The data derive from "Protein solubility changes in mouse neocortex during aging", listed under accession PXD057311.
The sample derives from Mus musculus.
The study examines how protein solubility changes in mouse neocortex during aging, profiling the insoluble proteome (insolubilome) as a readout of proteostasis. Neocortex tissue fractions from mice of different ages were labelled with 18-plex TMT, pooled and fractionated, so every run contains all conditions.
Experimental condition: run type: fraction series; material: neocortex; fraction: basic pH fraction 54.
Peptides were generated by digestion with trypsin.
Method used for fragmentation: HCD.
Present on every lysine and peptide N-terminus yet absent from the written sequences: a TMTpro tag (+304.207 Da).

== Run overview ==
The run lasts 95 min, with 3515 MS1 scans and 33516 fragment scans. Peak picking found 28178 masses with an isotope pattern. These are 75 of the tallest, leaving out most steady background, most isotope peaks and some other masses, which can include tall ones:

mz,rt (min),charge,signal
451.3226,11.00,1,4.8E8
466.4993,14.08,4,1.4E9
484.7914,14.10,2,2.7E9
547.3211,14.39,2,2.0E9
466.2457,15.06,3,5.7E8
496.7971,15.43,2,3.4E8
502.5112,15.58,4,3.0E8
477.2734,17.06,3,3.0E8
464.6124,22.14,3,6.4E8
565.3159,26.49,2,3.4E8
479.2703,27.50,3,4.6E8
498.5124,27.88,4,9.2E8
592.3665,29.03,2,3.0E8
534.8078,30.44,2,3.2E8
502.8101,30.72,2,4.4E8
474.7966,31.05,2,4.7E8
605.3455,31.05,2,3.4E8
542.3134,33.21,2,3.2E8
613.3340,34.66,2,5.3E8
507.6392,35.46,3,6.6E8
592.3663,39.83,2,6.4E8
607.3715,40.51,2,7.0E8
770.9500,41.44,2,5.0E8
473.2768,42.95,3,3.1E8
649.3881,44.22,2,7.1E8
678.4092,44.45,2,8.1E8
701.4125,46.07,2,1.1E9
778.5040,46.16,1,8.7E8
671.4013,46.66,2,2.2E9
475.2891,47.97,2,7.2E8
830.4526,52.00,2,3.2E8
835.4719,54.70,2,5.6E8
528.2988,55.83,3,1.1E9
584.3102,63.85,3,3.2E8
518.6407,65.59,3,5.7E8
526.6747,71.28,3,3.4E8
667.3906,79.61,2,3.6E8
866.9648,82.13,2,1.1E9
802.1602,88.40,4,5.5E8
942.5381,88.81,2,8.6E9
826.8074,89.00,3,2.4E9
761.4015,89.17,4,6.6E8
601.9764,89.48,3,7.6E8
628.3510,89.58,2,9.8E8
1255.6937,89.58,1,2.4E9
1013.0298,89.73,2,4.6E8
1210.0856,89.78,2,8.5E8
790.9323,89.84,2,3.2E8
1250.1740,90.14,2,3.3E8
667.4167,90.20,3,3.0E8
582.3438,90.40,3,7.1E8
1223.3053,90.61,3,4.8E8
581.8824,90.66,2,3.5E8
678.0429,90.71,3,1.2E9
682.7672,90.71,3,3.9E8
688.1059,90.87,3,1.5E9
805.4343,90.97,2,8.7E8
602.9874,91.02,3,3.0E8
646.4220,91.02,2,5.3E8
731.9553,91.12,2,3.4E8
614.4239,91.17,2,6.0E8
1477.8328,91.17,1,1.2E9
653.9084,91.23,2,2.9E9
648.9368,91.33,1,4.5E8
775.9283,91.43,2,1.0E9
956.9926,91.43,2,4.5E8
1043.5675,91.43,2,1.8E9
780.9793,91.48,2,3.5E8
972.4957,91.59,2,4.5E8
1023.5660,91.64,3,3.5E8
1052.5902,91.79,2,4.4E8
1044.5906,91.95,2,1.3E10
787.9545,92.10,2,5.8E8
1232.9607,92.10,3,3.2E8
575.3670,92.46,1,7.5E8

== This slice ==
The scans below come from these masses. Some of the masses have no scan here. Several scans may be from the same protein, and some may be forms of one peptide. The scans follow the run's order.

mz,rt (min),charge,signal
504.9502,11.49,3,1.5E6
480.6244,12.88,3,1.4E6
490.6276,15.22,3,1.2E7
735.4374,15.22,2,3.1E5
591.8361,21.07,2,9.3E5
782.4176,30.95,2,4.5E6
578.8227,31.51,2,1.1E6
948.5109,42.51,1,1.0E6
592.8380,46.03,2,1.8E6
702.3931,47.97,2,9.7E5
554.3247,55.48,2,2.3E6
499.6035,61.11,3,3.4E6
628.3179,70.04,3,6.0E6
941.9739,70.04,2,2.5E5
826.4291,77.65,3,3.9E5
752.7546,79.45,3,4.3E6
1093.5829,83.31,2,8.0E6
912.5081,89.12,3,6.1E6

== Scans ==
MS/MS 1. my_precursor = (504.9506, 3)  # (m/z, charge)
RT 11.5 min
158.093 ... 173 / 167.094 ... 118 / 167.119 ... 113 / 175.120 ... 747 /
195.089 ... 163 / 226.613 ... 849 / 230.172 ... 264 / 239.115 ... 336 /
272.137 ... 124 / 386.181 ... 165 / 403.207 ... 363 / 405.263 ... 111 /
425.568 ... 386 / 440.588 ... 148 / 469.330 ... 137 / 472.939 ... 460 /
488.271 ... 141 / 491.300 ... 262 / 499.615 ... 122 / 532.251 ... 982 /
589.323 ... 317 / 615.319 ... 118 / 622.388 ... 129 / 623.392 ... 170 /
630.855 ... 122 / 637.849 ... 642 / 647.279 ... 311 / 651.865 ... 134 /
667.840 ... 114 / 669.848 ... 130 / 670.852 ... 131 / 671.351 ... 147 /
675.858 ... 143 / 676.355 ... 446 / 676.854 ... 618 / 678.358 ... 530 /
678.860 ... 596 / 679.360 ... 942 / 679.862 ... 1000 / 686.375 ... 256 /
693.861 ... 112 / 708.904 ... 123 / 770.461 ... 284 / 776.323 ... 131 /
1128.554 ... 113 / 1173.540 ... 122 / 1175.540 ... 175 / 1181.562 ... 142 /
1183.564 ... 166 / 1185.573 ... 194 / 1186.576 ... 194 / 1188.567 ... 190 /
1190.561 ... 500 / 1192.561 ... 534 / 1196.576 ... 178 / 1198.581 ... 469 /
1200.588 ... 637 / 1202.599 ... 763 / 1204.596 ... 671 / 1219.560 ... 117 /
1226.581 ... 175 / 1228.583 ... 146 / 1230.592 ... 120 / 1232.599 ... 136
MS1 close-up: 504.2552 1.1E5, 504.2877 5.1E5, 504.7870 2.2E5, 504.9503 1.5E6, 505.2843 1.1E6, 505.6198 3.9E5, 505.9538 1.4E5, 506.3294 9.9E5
Explained peaks:
175.12 → y1
403.21 → y3
532.25 → y4
647.28 → y5
776.32 → y6
491.30 → b3++
158.09 → y1-NH3
272.14 → y2-NH3
386.18 → y3-NH3
Call: KEDENNR (99%)
Source protein: Protein HEXIM1 (Hexim1, Q8R409)

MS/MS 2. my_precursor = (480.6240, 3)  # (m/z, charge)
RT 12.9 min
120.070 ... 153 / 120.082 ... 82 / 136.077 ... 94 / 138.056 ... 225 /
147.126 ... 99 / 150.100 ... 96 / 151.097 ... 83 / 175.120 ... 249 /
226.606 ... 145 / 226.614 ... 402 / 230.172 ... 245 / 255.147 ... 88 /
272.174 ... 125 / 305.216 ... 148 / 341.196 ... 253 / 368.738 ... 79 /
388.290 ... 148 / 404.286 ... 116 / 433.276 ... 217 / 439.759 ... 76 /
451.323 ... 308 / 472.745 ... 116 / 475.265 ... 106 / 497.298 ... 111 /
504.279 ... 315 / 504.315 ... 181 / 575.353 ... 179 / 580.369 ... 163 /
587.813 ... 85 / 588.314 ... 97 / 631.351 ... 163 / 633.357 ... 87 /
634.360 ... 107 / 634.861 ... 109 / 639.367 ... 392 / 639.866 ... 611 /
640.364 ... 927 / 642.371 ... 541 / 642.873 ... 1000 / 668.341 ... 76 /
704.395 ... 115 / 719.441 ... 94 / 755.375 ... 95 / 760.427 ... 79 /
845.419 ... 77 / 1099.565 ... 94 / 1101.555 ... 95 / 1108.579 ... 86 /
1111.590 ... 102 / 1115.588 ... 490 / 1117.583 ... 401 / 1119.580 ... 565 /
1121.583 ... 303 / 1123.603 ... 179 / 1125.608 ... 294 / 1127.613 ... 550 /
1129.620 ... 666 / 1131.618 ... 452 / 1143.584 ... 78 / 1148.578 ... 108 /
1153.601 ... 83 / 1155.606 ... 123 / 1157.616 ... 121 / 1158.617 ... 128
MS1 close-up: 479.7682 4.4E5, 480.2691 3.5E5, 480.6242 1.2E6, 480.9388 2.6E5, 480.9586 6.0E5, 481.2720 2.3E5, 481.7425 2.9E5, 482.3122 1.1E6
Explained peaks:
451.32 → y1
580.37 → y2
368.74 → y3++
433.28 → b1
504.32 → b2
575.35 → b3
704.40 → b4
719.44 → y3-NH3
305.22 → intact tag
Call: QAAEREK (90%)
Source protein: Syntaxin-7 (Stx7, O70439)

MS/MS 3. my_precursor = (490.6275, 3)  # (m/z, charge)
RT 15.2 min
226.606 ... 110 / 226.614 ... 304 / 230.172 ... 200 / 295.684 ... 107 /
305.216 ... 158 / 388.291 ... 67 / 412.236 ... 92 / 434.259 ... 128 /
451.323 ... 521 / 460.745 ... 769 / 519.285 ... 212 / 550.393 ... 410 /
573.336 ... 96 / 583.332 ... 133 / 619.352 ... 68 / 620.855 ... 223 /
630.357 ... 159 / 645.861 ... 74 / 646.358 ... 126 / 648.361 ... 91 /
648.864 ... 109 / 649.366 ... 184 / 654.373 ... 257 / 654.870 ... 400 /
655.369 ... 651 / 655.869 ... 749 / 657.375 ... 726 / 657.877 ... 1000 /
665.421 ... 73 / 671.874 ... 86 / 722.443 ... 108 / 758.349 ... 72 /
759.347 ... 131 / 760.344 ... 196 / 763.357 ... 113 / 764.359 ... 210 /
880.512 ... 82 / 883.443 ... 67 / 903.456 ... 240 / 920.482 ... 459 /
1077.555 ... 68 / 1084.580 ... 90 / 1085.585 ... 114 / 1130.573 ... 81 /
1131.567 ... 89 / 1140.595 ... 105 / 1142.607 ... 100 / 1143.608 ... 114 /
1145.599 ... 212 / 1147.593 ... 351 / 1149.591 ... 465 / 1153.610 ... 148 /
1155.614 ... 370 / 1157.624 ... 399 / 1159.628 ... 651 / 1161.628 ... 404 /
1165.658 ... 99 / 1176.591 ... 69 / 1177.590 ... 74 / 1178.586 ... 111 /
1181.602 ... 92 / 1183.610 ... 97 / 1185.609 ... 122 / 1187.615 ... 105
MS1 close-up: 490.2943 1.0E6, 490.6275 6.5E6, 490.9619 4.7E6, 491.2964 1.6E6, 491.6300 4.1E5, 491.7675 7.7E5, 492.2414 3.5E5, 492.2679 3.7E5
Explained peaks:
451.32 → y1
550.39 → y2
665.42 → y3
722.44 → y4
880.51 → y6
434.26 → b1
295.68 → b2++
920.48 → b6
460.75 → b6++
573.34 → b2-NH3
630.36 → b3-NH3
903.46 → b6-NH3
305.22 → intact tag
Call: ERGTGDVK (99%)
Source protein: Ran-specific GTPase-activating protein (Ranbp1, P34022)

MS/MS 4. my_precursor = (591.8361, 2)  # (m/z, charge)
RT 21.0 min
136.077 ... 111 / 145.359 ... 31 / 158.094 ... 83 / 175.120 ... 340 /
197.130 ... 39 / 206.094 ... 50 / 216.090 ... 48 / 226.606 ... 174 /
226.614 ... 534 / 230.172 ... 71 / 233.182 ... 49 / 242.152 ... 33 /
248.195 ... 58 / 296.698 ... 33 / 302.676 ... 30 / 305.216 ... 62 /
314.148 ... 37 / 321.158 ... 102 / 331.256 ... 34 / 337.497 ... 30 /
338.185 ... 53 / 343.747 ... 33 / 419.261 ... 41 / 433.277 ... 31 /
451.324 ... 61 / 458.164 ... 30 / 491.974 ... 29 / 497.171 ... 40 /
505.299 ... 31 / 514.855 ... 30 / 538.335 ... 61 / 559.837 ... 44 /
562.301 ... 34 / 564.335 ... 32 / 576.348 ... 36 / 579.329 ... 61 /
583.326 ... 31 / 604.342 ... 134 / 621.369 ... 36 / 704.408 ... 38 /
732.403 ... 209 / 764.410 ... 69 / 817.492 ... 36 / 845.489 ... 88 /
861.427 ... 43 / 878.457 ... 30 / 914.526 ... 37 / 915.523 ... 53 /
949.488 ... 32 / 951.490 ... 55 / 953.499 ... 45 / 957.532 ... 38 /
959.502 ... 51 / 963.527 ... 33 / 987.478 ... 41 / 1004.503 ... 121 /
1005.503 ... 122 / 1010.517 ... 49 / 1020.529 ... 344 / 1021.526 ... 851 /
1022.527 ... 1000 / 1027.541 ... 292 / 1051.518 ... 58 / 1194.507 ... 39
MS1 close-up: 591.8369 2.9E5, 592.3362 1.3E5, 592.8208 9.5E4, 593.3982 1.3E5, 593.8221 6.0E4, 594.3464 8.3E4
Explained peaks:
175.12 → y1
338.19 → y2
579.33 → y4
764.41 → y6
419.26 → b1
604.34 → b3
732.40 → b4
845.49 → b5
158.09 → y1-NH3
321.16 → y2-NH3
562.30 → y4-NH3
576.35 → a3
704.41 → a4
817.49 → a5
583.33 → parent-NH3++
314.15 → int GQQ
136.08 → imm. Y
305.22 → intact tag
Call: NGQQLYR (99%)
Source protein: Protein EFR3 homolog A (Efr3a, Q8BG67)

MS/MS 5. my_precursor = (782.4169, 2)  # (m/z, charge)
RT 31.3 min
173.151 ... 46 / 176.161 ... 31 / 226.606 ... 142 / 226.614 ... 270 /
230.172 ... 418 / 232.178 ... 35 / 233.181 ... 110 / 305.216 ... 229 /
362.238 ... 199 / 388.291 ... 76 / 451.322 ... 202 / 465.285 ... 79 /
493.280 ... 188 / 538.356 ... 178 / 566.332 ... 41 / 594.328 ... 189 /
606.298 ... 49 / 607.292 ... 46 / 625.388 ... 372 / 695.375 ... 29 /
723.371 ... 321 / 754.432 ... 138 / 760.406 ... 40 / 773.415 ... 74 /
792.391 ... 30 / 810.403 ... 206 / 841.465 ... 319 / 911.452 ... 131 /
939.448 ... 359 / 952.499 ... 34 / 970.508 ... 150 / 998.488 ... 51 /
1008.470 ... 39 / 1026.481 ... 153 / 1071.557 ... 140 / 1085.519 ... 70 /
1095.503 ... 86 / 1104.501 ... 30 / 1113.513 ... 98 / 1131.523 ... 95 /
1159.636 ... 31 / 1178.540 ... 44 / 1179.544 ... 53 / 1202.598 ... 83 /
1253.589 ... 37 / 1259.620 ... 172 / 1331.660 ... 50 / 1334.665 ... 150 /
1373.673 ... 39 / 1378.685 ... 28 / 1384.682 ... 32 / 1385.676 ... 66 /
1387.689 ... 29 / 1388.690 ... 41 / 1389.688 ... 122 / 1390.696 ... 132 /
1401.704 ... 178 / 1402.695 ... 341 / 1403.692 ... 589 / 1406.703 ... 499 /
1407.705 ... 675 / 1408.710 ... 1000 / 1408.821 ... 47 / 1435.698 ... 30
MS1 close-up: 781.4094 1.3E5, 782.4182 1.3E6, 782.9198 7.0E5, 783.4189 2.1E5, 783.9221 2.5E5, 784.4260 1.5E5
Explained peaks:
451.32 → y1
538.36 → y2
625.39 → y3
754.43 → y4
841.47 → y5
970.51 → y6
1071.56 → y7
1202.60 → y8
362.24 → b1
493.28 → b2
594.33 → b3
723.37 → b4
810.40 → b5
939.45 → b6
1026.48 → b7
1113.51 → b8
952.50 → y6-H2O
792.39 → b5-H2O
1008.47 → b7-H2O
1095.50 → b8-H2O
465.29 → a2
566.33 → a3
695.38 → a4
911.45 → a6
998.49 → a7
1085.52 → a8
773.42 → parent-H2O++
305.22 → intact tag
Call: GMTESESSK (99%)
Source protein: Zinc transporter ZIP10 (Slc39a10, Q6P5F6)

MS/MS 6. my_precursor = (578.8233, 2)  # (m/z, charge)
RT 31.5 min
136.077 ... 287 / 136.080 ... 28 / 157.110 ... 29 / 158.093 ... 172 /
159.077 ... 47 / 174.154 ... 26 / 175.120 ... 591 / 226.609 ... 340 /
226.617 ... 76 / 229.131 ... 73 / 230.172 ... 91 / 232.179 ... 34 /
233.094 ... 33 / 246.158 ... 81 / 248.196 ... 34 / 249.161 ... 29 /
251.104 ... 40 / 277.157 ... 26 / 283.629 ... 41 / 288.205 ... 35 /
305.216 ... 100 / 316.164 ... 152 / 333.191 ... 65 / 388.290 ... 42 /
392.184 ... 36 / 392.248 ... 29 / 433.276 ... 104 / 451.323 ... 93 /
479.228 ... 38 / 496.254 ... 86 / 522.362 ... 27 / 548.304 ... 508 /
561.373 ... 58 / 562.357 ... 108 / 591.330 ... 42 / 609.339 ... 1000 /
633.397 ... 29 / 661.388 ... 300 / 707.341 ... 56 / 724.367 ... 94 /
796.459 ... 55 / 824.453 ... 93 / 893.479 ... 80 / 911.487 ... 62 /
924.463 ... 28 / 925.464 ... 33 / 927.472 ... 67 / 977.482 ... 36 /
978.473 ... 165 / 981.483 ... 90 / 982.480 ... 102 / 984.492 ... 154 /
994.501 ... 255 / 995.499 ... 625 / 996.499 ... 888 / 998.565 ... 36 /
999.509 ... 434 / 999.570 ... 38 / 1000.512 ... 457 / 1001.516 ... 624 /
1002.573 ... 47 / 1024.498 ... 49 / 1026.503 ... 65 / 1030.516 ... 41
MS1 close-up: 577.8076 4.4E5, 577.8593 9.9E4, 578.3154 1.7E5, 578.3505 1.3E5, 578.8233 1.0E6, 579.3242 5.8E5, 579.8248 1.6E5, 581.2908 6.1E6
Explained peaks:
175.12 → y1
246.16 → y2
333.19 → y3
496.25 → y4
609.34 → y5
724.37 → y6
433.28 → b1
548.30 → b2
661.39 → b3
824.45 → b4
911.49 → b5
157.11 → y1-H2O
158.09 → y1-NH3
229.13 → y2-NH3
316.16 → y3-NH3
479.23 → y4-NH3
591.33 → y5-H2O
707.34 → y6-NH3
893.48 → b5-H2O
633.40 → a3
796.46 → a4
159.08 → int SA
233.09 → int YS-H2O
249.16 → int LY-CO
251.10 → int YS
277.16 → int LY
392.18 → int DLY
136.08 → imm. Y
305.22 → intact tag
Call: QDLYSAR (99%)
Source protein: U4/U6.U5 tri-snRNP-associated protein 1 (Sart1, Q9Z315)

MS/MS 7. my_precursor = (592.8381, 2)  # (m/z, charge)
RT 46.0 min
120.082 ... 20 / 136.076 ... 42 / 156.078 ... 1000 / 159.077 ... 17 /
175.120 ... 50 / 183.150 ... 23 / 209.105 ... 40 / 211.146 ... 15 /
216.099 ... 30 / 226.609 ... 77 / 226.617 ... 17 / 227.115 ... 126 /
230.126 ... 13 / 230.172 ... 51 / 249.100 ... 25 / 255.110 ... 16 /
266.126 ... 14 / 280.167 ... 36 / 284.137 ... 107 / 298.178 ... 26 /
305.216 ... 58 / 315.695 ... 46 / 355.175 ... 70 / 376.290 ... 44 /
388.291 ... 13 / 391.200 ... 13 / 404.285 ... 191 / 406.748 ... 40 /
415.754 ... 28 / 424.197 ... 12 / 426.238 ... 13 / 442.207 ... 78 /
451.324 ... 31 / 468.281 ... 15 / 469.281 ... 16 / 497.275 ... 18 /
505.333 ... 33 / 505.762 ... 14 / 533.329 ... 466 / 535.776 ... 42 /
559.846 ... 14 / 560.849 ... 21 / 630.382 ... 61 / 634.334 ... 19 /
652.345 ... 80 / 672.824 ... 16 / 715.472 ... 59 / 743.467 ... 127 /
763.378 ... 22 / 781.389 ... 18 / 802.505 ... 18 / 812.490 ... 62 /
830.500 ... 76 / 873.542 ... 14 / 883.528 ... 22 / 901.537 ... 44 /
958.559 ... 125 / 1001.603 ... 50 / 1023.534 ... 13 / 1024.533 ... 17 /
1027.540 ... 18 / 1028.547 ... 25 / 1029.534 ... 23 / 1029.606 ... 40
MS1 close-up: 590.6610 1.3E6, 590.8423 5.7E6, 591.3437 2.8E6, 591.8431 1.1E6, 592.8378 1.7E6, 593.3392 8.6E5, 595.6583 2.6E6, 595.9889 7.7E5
Explained peaks:
156.08 → y1
227.12 → y2
284.14 → y3
355.18 → y4
442.21 → y5
652.35 → y7
781.39 → y8
391.20 → y8++
404.29 → b1
533.33 → b2
630.38 → b3
743.47 → b4
830.50 → b5
901.54 → b6
958.56 → b7
1029.61 → b8
209.11 → y2-H2O
266.13 → y3-H2O
424.20 → y5-H2O
634.33 → y7-H2O
763.38 → y8-H2O
812.49 → b5-H2O
883.53 → b6-H2O
376.29 → a1
505.33 → a2
715.47 → a4
802.51 → a5
873.54 → a6
1001.60 → a8
159.08 → int SA
183.15 → int PL-CO
211.15 → int PL
216.10 → int SAG
280.17 → int PLS-H2O
298.18 → int PLS
426.24 → int PLSAG
497.28 → int PLSAGA
305.22 → intact tag
Call: VEPLSAGAH (99%)
Source protein: Leukotriene-B4 omega-hydroxylase 3 (Cyp4f14, Q9EP75)

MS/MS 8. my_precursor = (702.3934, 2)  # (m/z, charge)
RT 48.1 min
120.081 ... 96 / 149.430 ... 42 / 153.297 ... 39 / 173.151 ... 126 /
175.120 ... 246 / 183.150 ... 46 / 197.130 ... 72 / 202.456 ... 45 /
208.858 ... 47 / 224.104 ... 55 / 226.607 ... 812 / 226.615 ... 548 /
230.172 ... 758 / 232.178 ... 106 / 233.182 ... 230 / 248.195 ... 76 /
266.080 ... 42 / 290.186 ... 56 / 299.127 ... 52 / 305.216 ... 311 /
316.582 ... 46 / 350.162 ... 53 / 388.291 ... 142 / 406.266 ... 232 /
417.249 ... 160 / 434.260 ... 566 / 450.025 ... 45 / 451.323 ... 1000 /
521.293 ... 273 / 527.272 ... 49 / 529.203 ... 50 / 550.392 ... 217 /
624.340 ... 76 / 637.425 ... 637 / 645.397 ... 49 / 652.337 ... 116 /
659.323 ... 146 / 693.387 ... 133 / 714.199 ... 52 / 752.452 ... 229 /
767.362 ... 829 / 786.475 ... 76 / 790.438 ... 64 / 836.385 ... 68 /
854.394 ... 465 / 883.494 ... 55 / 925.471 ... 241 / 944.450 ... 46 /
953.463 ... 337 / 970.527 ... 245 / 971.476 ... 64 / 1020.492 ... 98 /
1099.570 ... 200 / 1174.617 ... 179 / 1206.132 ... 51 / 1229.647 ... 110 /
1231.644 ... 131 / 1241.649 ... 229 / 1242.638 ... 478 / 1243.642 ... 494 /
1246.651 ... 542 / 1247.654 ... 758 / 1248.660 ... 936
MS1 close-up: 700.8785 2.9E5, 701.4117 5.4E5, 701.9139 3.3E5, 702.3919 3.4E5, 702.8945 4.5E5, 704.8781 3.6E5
Explained peaks:
451.32 → y1
550.39 → y2
637.43 → y3
752.45 → y4
883.49 → y5
970.53 → y6
434.26 → b1
521.29 → b2
652.34 → b3
767.36 → b4
854.39 → b5
953.46 → b6
836.39 → b5-H2O
406.27 → a1
624.34 → a3
925.47 → a6
693.39 → parent-H2O++
305.22 → intact tag
Call: ESMDSVK (99%)
Source protein: Sulfhydryl oxidase 2 (Qsox2, Q3TMX7)

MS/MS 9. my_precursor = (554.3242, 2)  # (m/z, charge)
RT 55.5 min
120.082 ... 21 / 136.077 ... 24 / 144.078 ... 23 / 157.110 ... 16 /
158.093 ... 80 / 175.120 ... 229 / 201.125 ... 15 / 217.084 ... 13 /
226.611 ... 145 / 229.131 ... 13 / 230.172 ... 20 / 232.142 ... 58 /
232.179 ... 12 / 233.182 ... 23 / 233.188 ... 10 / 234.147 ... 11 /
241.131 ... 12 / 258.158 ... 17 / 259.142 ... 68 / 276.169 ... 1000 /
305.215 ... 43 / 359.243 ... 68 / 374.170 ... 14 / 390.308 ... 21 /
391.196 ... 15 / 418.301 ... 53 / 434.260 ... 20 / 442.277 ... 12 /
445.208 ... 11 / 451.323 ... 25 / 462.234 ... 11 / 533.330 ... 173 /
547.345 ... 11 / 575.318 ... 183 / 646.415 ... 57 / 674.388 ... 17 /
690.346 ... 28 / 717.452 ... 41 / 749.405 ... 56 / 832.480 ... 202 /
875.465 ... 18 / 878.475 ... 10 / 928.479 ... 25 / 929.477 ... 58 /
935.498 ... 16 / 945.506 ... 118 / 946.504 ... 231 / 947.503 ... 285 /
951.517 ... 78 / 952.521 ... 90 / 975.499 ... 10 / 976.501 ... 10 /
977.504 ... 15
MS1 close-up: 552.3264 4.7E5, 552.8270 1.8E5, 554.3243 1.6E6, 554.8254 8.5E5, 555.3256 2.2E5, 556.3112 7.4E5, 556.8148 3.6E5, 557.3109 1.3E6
Explained peaks: nothing assigned
Call: unassigned

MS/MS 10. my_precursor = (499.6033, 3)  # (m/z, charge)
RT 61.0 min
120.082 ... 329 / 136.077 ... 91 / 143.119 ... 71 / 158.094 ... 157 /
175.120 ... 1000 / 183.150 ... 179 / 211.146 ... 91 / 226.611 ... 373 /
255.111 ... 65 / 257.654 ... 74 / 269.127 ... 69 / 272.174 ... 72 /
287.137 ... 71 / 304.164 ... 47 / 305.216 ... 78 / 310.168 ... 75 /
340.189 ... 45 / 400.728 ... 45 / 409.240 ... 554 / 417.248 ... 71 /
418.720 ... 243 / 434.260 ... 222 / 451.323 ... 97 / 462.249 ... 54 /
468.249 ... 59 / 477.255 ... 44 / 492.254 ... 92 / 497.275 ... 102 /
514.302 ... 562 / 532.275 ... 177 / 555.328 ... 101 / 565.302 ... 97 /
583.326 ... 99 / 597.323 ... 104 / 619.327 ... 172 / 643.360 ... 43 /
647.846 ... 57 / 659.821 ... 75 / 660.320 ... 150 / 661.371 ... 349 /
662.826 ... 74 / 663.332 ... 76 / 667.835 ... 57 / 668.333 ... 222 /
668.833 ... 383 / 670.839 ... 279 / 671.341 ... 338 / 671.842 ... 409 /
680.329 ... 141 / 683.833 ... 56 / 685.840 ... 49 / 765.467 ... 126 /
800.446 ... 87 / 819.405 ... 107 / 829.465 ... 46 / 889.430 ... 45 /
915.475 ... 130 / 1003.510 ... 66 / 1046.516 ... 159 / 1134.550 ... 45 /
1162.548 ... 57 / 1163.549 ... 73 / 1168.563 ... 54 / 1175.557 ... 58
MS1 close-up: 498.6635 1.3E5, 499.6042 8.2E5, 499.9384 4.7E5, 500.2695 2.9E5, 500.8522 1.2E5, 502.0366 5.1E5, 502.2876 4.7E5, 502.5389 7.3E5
Explained peaks:
175.12 → y1
304.16 → y2
417.25 → y3
514.30 → y4
257.65 → y4++
661.37 → y5
409.24 → y6++
532.28 → y8++
434.26 → b1
565.30 → b2
680.33 → b3
418.72 → b4++
492.25 → b5++
597.32 → b7++
158.09 → y1-NH3
287.14 → y2-NH3
497.28 → y4-NH3
643.36 → y5-H2O
800.45 → y6-NH3
400.73 → y6-NH3++
915.48 → y7-NH3
1046.52 → y8-NH3
819.41 → b4-NH3
183.15 → int PL-CO
211.15 → int PL
340.19 → int PLE
120.08 → imm. F
305.22 → intact tag
Call: EMDRFPLER (99%)
Source protein: [F-actin]-monooxygenase MICAL2 (Mical2, Q8BML1)

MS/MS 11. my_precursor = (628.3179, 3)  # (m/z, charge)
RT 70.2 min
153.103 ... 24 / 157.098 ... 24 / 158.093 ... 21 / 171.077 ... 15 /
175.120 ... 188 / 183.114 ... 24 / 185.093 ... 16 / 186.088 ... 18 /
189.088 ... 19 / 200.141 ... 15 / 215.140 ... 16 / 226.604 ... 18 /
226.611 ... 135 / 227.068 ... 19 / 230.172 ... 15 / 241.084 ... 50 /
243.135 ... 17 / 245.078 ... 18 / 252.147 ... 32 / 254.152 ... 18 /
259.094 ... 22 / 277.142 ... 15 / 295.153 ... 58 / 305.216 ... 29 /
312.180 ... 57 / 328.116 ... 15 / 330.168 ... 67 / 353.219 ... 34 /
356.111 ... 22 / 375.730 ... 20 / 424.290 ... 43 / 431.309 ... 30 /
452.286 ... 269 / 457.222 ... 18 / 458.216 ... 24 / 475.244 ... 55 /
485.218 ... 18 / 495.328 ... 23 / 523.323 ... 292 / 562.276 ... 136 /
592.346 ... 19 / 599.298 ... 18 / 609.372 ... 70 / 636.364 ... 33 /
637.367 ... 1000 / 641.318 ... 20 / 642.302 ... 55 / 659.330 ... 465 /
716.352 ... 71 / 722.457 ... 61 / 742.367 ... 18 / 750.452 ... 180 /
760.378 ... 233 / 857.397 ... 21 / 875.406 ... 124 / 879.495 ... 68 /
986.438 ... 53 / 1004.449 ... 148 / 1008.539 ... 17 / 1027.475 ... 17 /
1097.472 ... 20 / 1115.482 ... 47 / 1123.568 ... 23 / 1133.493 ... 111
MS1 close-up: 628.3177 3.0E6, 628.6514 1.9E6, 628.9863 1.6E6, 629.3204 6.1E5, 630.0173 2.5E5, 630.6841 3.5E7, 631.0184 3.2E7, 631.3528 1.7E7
Explained peaks:
175.12 → y1
312.18 → y2
475.24 → y3
562.28 → y4
659.33 → y5
330.17 → y5++
760.38 → y6
875.41 → y7
1004.45 → y8
1133.49 → y9
452.29 → b1
523.32 → b2
637.37 → b3
750.45 → b4
879.50 → b5
1008.54 → b6
1123.57 → b7
158.09 → y1-NH3
295.15 → y2-NH3
458.22 → y3-NH3
641.32 → y5-H2O
642.30 → y5-NH3
742.37 → y6-H2O
857.40 → y7-H2O
986.44 → y8-H2O
1115.48 → y9-H2O
424.29 → a1
495.33 → a2
609.37 → a3
722.46 → a4
157.10 → int PS-CO
185.09 → int PS
186.09 → int AN
215.14 → int IE-CO
227.07 → int ED-H2O
241.08 → int EE-H2O
243.14 → int IE
245.08 → int ED
259.09 → int EE
485.22 → int PSYH
305.22 → intact tag
Call: FANIEEDTPSYHR (99%)
Source protein: Protein EFR3 homolog A (Efr3a, Q8BG67) (or a close relative)

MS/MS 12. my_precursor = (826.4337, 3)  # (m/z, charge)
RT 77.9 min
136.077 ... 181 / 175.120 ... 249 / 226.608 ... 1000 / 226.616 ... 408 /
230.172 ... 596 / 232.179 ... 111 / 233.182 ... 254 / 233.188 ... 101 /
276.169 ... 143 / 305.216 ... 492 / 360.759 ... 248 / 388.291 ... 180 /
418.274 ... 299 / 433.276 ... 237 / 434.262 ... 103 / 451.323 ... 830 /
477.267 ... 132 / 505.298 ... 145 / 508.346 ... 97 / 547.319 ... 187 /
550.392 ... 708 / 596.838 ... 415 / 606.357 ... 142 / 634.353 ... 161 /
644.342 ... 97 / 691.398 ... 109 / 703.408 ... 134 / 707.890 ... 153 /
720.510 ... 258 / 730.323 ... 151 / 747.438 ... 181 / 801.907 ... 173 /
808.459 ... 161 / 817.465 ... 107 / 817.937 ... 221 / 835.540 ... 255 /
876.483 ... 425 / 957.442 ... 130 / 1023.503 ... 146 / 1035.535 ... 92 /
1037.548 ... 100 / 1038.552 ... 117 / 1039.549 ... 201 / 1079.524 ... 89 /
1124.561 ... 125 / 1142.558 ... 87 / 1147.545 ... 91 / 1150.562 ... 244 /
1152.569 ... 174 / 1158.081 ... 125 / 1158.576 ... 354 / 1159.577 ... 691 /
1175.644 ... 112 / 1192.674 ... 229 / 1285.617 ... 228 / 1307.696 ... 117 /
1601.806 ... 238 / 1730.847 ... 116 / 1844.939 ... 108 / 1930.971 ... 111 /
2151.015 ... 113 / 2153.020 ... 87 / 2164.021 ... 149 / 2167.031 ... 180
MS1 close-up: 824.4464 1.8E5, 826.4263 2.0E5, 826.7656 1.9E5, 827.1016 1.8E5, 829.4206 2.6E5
Explained peaks:
451.32 → y1
720.51 → y3
360.76 → y3++
835.54 → y4
418.27 → y4++
1192.67 → y7
596.84 → y7++
1307.70 → y8
1601.81 → y10
1730.85 → y11
1930.97 → y13
433.28 → b1
547.32 → b2
634.35 → b3
747.44 → b4
876.48 → b5
1039.55 → b6
1285.62 → b8
957.44 → b13++
1175.64 → y7-NH3
1152.57 → b7-H2O
606.36 → a3
136.08 → imm. Y
305.22 → intact tag
Call: QNSLEYMDQNDDRLK (99%)
Source protein: Hepatic and glial cell adhesion molecule (Hepacam, Q640R3)

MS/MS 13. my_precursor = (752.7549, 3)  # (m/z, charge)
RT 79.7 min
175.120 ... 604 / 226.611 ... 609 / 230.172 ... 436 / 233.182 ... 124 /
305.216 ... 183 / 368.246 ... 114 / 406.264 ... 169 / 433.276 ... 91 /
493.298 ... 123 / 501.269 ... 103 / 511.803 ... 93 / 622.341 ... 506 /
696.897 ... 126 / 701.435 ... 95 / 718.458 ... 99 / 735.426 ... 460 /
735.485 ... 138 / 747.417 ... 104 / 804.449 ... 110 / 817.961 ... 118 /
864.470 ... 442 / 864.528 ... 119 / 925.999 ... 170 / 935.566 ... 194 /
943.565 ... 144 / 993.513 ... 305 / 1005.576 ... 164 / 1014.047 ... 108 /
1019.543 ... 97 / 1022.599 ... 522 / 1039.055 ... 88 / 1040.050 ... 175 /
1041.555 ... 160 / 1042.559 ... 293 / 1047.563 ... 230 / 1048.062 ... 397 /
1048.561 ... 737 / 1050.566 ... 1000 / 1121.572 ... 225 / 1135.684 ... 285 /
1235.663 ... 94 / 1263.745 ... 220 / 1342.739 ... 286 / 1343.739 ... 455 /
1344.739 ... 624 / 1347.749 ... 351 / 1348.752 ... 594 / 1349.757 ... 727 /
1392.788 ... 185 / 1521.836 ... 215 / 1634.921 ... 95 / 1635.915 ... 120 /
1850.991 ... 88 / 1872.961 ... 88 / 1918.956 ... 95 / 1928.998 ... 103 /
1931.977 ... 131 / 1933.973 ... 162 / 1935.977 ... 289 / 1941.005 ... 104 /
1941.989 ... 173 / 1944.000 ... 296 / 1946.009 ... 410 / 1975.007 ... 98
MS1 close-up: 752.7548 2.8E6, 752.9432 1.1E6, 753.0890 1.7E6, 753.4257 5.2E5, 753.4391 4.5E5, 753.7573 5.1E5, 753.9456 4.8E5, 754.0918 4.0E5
Explained peaks:
175.12 → y1
735.49 → y3
368.25 → y3++
864.53 → y4
935.57 → y5
1022.60 → y6
511.80 → y6++
1135.68 → y7
1263.75 → y8
1392.79 → y9
696.90 → y9++
1521.84 → y10
1634.92 → y11
817.96 → y11++
1850.99 → y13
926.00 → y13++
406.26 → b1
493.30 → b2
622.34 → b3
735.43 → b4
864.47 → b5
993.51 → b6
1121.57 → b7
718.46 → y3-NH3
1005.58 → y6-NH3
305.22 → intact tag
1635.92 → y11 iso1
Call: TSELEEQLSAEKQR (99%)
Source protein: Cortactin-binding protein 2 (Cttnbp2, B9EJA2)

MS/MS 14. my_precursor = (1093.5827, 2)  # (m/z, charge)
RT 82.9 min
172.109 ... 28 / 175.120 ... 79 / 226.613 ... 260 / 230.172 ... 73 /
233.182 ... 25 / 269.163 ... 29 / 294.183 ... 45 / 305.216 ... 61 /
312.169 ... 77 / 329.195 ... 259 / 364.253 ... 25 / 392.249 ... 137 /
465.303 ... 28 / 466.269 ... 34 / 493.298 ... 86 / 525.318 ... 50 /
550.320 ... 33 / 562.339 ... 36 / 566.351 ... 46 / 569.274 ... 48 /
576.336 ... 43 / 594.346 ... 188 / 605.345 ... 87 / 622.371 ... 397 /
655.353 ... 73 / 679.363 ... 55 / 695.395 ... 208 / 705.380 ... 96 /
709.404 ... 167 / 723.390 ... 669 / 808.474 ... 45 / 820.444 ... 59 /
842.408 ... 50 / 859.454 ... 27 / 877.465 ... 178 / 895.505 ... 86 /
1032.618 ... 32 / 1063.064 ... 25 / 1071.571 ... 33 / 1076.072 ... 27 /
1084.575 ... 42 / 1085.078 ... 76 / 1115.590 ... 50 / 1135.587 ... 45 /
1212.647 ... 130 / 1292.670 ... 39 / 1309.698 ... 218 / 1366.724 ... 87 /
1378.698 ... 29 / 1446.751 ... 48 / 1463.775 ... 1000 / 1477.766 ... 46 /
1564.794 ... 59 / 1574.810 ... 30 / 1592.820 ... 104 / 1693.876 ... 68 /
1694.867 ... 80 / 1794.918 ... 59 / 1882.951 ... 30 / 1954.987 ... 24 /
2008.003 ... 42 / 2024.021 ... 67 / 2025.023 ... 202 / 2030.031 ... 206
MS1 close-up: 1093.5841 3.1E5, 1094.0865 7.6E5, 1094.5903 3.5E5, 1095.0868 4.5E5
Explained peaks:
175.12 → y1
329.20 → y3
525.32 → y5
622.37 → y6
709.40 → y7
808.47 → y8
895.51 → y9
1115.59 → y11
1212.65 → y12
1309.70 → y13
655.35 → y13++
1366.72 → y14
1463.78 → y15
1592.82 → y16
1693.88 → y17
1794.92 → y18
392.25 → b1
493.30 → b2
594.35 → b3
723.39 → b4
820.44 → b5
877.47 → b6
1071.57 → b8
1378.70 → b11
1477.77 → b12
1564.79 → b13
312.17 → y3-NH3
605.35 → y6-NH3
1292.67 → y13-NH3
1446.75 → y15-NH3
1574.81 → y16-H2O
576.34 → b3-H2O
705.38 → b4-H2O
859.45 → b6-H2O
364.25 → a1
465.30 → a2
566.35 → a3
695.40 → a4
1084.58 → parent-H2O++
1085.08 → parent-NH3++
294.18 → int PPV
569.27 → int PGPPGY
305.22 → intact tag
1694.87 → y17 iso1
Call: STTEPGPPGYSVSPPVPGR (99%)
Source protein: Hepatic and glial cell adhesion molecule (Hepacam, Q640R3)

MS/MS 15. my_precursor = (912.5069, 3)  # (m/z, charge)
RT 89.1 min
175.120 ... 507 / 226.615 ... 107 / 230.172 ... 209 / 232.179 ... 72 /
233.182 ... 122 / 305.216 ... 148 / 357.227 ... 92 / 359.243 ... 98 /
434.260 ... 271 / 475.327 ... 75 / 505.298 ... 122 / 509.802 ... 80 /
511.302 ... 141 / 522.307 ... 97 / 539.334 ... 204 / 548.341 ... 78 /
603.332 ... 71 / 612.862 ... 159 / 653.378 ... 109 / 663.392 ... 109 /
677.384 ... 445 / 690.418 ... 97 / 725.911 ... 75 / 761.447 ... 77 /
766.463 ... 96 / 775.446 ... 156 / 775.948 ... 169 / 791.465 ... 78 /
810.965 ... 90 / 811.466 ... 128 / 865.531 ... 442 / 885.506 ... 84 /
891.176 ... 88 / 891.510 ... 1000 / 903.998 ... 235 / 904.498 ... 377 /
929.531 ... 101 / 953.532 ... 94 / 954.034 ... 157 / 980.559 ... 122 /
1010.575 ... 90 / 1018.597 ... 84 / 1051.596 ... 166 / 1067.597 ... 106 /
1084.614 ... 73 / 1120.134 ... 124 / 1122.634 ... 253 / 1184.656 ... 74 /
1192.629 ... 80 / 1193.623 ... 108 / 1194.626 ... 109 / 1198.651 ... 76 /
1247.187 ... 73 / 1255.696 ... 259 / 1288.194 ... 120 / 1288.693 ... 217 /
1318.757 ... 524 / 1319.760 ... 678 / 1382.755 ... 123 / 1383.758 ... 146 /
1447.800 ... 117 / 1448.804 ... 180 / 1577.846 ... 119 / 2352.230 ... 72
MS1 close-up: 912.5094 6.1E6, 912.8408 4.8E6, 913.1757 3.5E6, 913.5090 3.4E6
Explained peaks:
175.12 → y1
359.24 → y3
603.33 → y5
929.53 → y8
1382.76 → y13
434.26 → b1
505.30 → b2
548.34 → b5++
612.86 → b6++
677.38 → b7++
725.91 → b8++
775.45 → b9++
810.97 → b10++
904.00 → b12++
953.53 → b13++
653.38 → y6-CH4SO
766.46 → y7-CH4SO
865.53 → y8-CH4SO
980.56 → y9-CH4SO
1051.60 → y10-CH4SO
1122.63 → y11-CH4SO
1318.76 → y13-CH4SO
1447.80 → y14-CH4SO
539.33 → b5-H2O++
891.18 → parent-CH4SO+++
305.22 → intact tag
775.95 → b9++ iso1
811.47 → b10++ iso1
904.50 → b12++ iso1
954.03 → b13++ iso1
1319.76 → y13-CH4SO iso1
1383.76 → y13 iso1
1448.80 → y14-CH4SO iso1
Call: EAGTKEEPVAADVINPM(ox)ALR (99%)
Source protein: U4/U6.U5 tri-snRNP-associated protein 1 (Sart1, Q9Z315)

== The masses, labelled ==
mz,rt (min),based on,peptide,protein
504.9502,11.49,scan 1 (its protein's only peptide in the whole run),KEDENNR,Hexim1 (rests on one peptide)
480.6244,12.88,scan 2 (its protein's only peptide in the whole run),QAAEREK,Stx7 (rests on one peptide)
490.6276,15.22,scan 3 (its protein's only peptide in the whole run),ERGTGDVK,Ranbp1 (rests on one peptide)
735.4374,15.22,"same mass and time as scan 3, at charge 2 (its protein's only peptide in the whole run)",ERGTGDVK,Ranbp1 (rests on one peptide)
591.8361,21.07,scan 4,NGQQLYR,Efr3a
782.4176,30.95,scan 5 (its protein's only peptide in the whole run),GMTESESSK,Slc39a10 (rests on one peptide)
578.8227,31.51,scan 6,QDLYSAR,Sart1
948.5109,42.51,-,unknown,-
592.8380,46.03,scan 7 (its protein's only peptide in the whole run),VEPLSAGAH,Cyp4f14 (rests on one peptide)
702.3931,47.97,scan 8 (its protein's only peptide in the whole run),ESMDSVK,Qsox2 (rests on one peptide)
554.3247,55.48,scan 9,unknown,-
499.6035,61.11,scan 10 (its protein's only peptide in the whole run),EMDRFPLER,Mical2 (rests on one peptide)
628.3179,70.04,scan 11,FANIEEDTPSYHR,Efr3a (or a close relative)
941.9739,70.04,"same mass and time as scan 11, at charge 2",FANIEEDTPSYHR,Efr3a (or a close relative)
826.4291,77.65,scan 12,QNSLEYMDQNDDRLK,Hepacam
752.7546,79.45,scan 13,TSELEEQLSAEKQR,Cttnbp2
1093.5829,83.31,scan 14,STTEPGPPGYSVSPPVPGR,Hepacam
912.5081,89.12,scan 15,EAGTKEEPVAADVINPM(ox)ALR,Sart1

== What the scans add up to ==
- Scans 4 and 11: 2 peptides of Protein EFR3 homolog A (Efr3a, Q8BG67). These scans cover residues 126-138 and 524-530 of its 819 residues. 1 of the peptides could also come from a close relative.
- Scans 6 and 15: 2 peptides of U4/U6.U5 tri-snRNP-associated protein 1 (Sart1, Q9Z315). These scans cover residues 143-162 and 246-252 of its 806 residues.
- Scans 12 and 14: 2 peptides of Hepatic and glial cell adhesion molecule (Hepacam, Q640R3). These scans cover residues 278-292 and 333-351 of its 418 residues.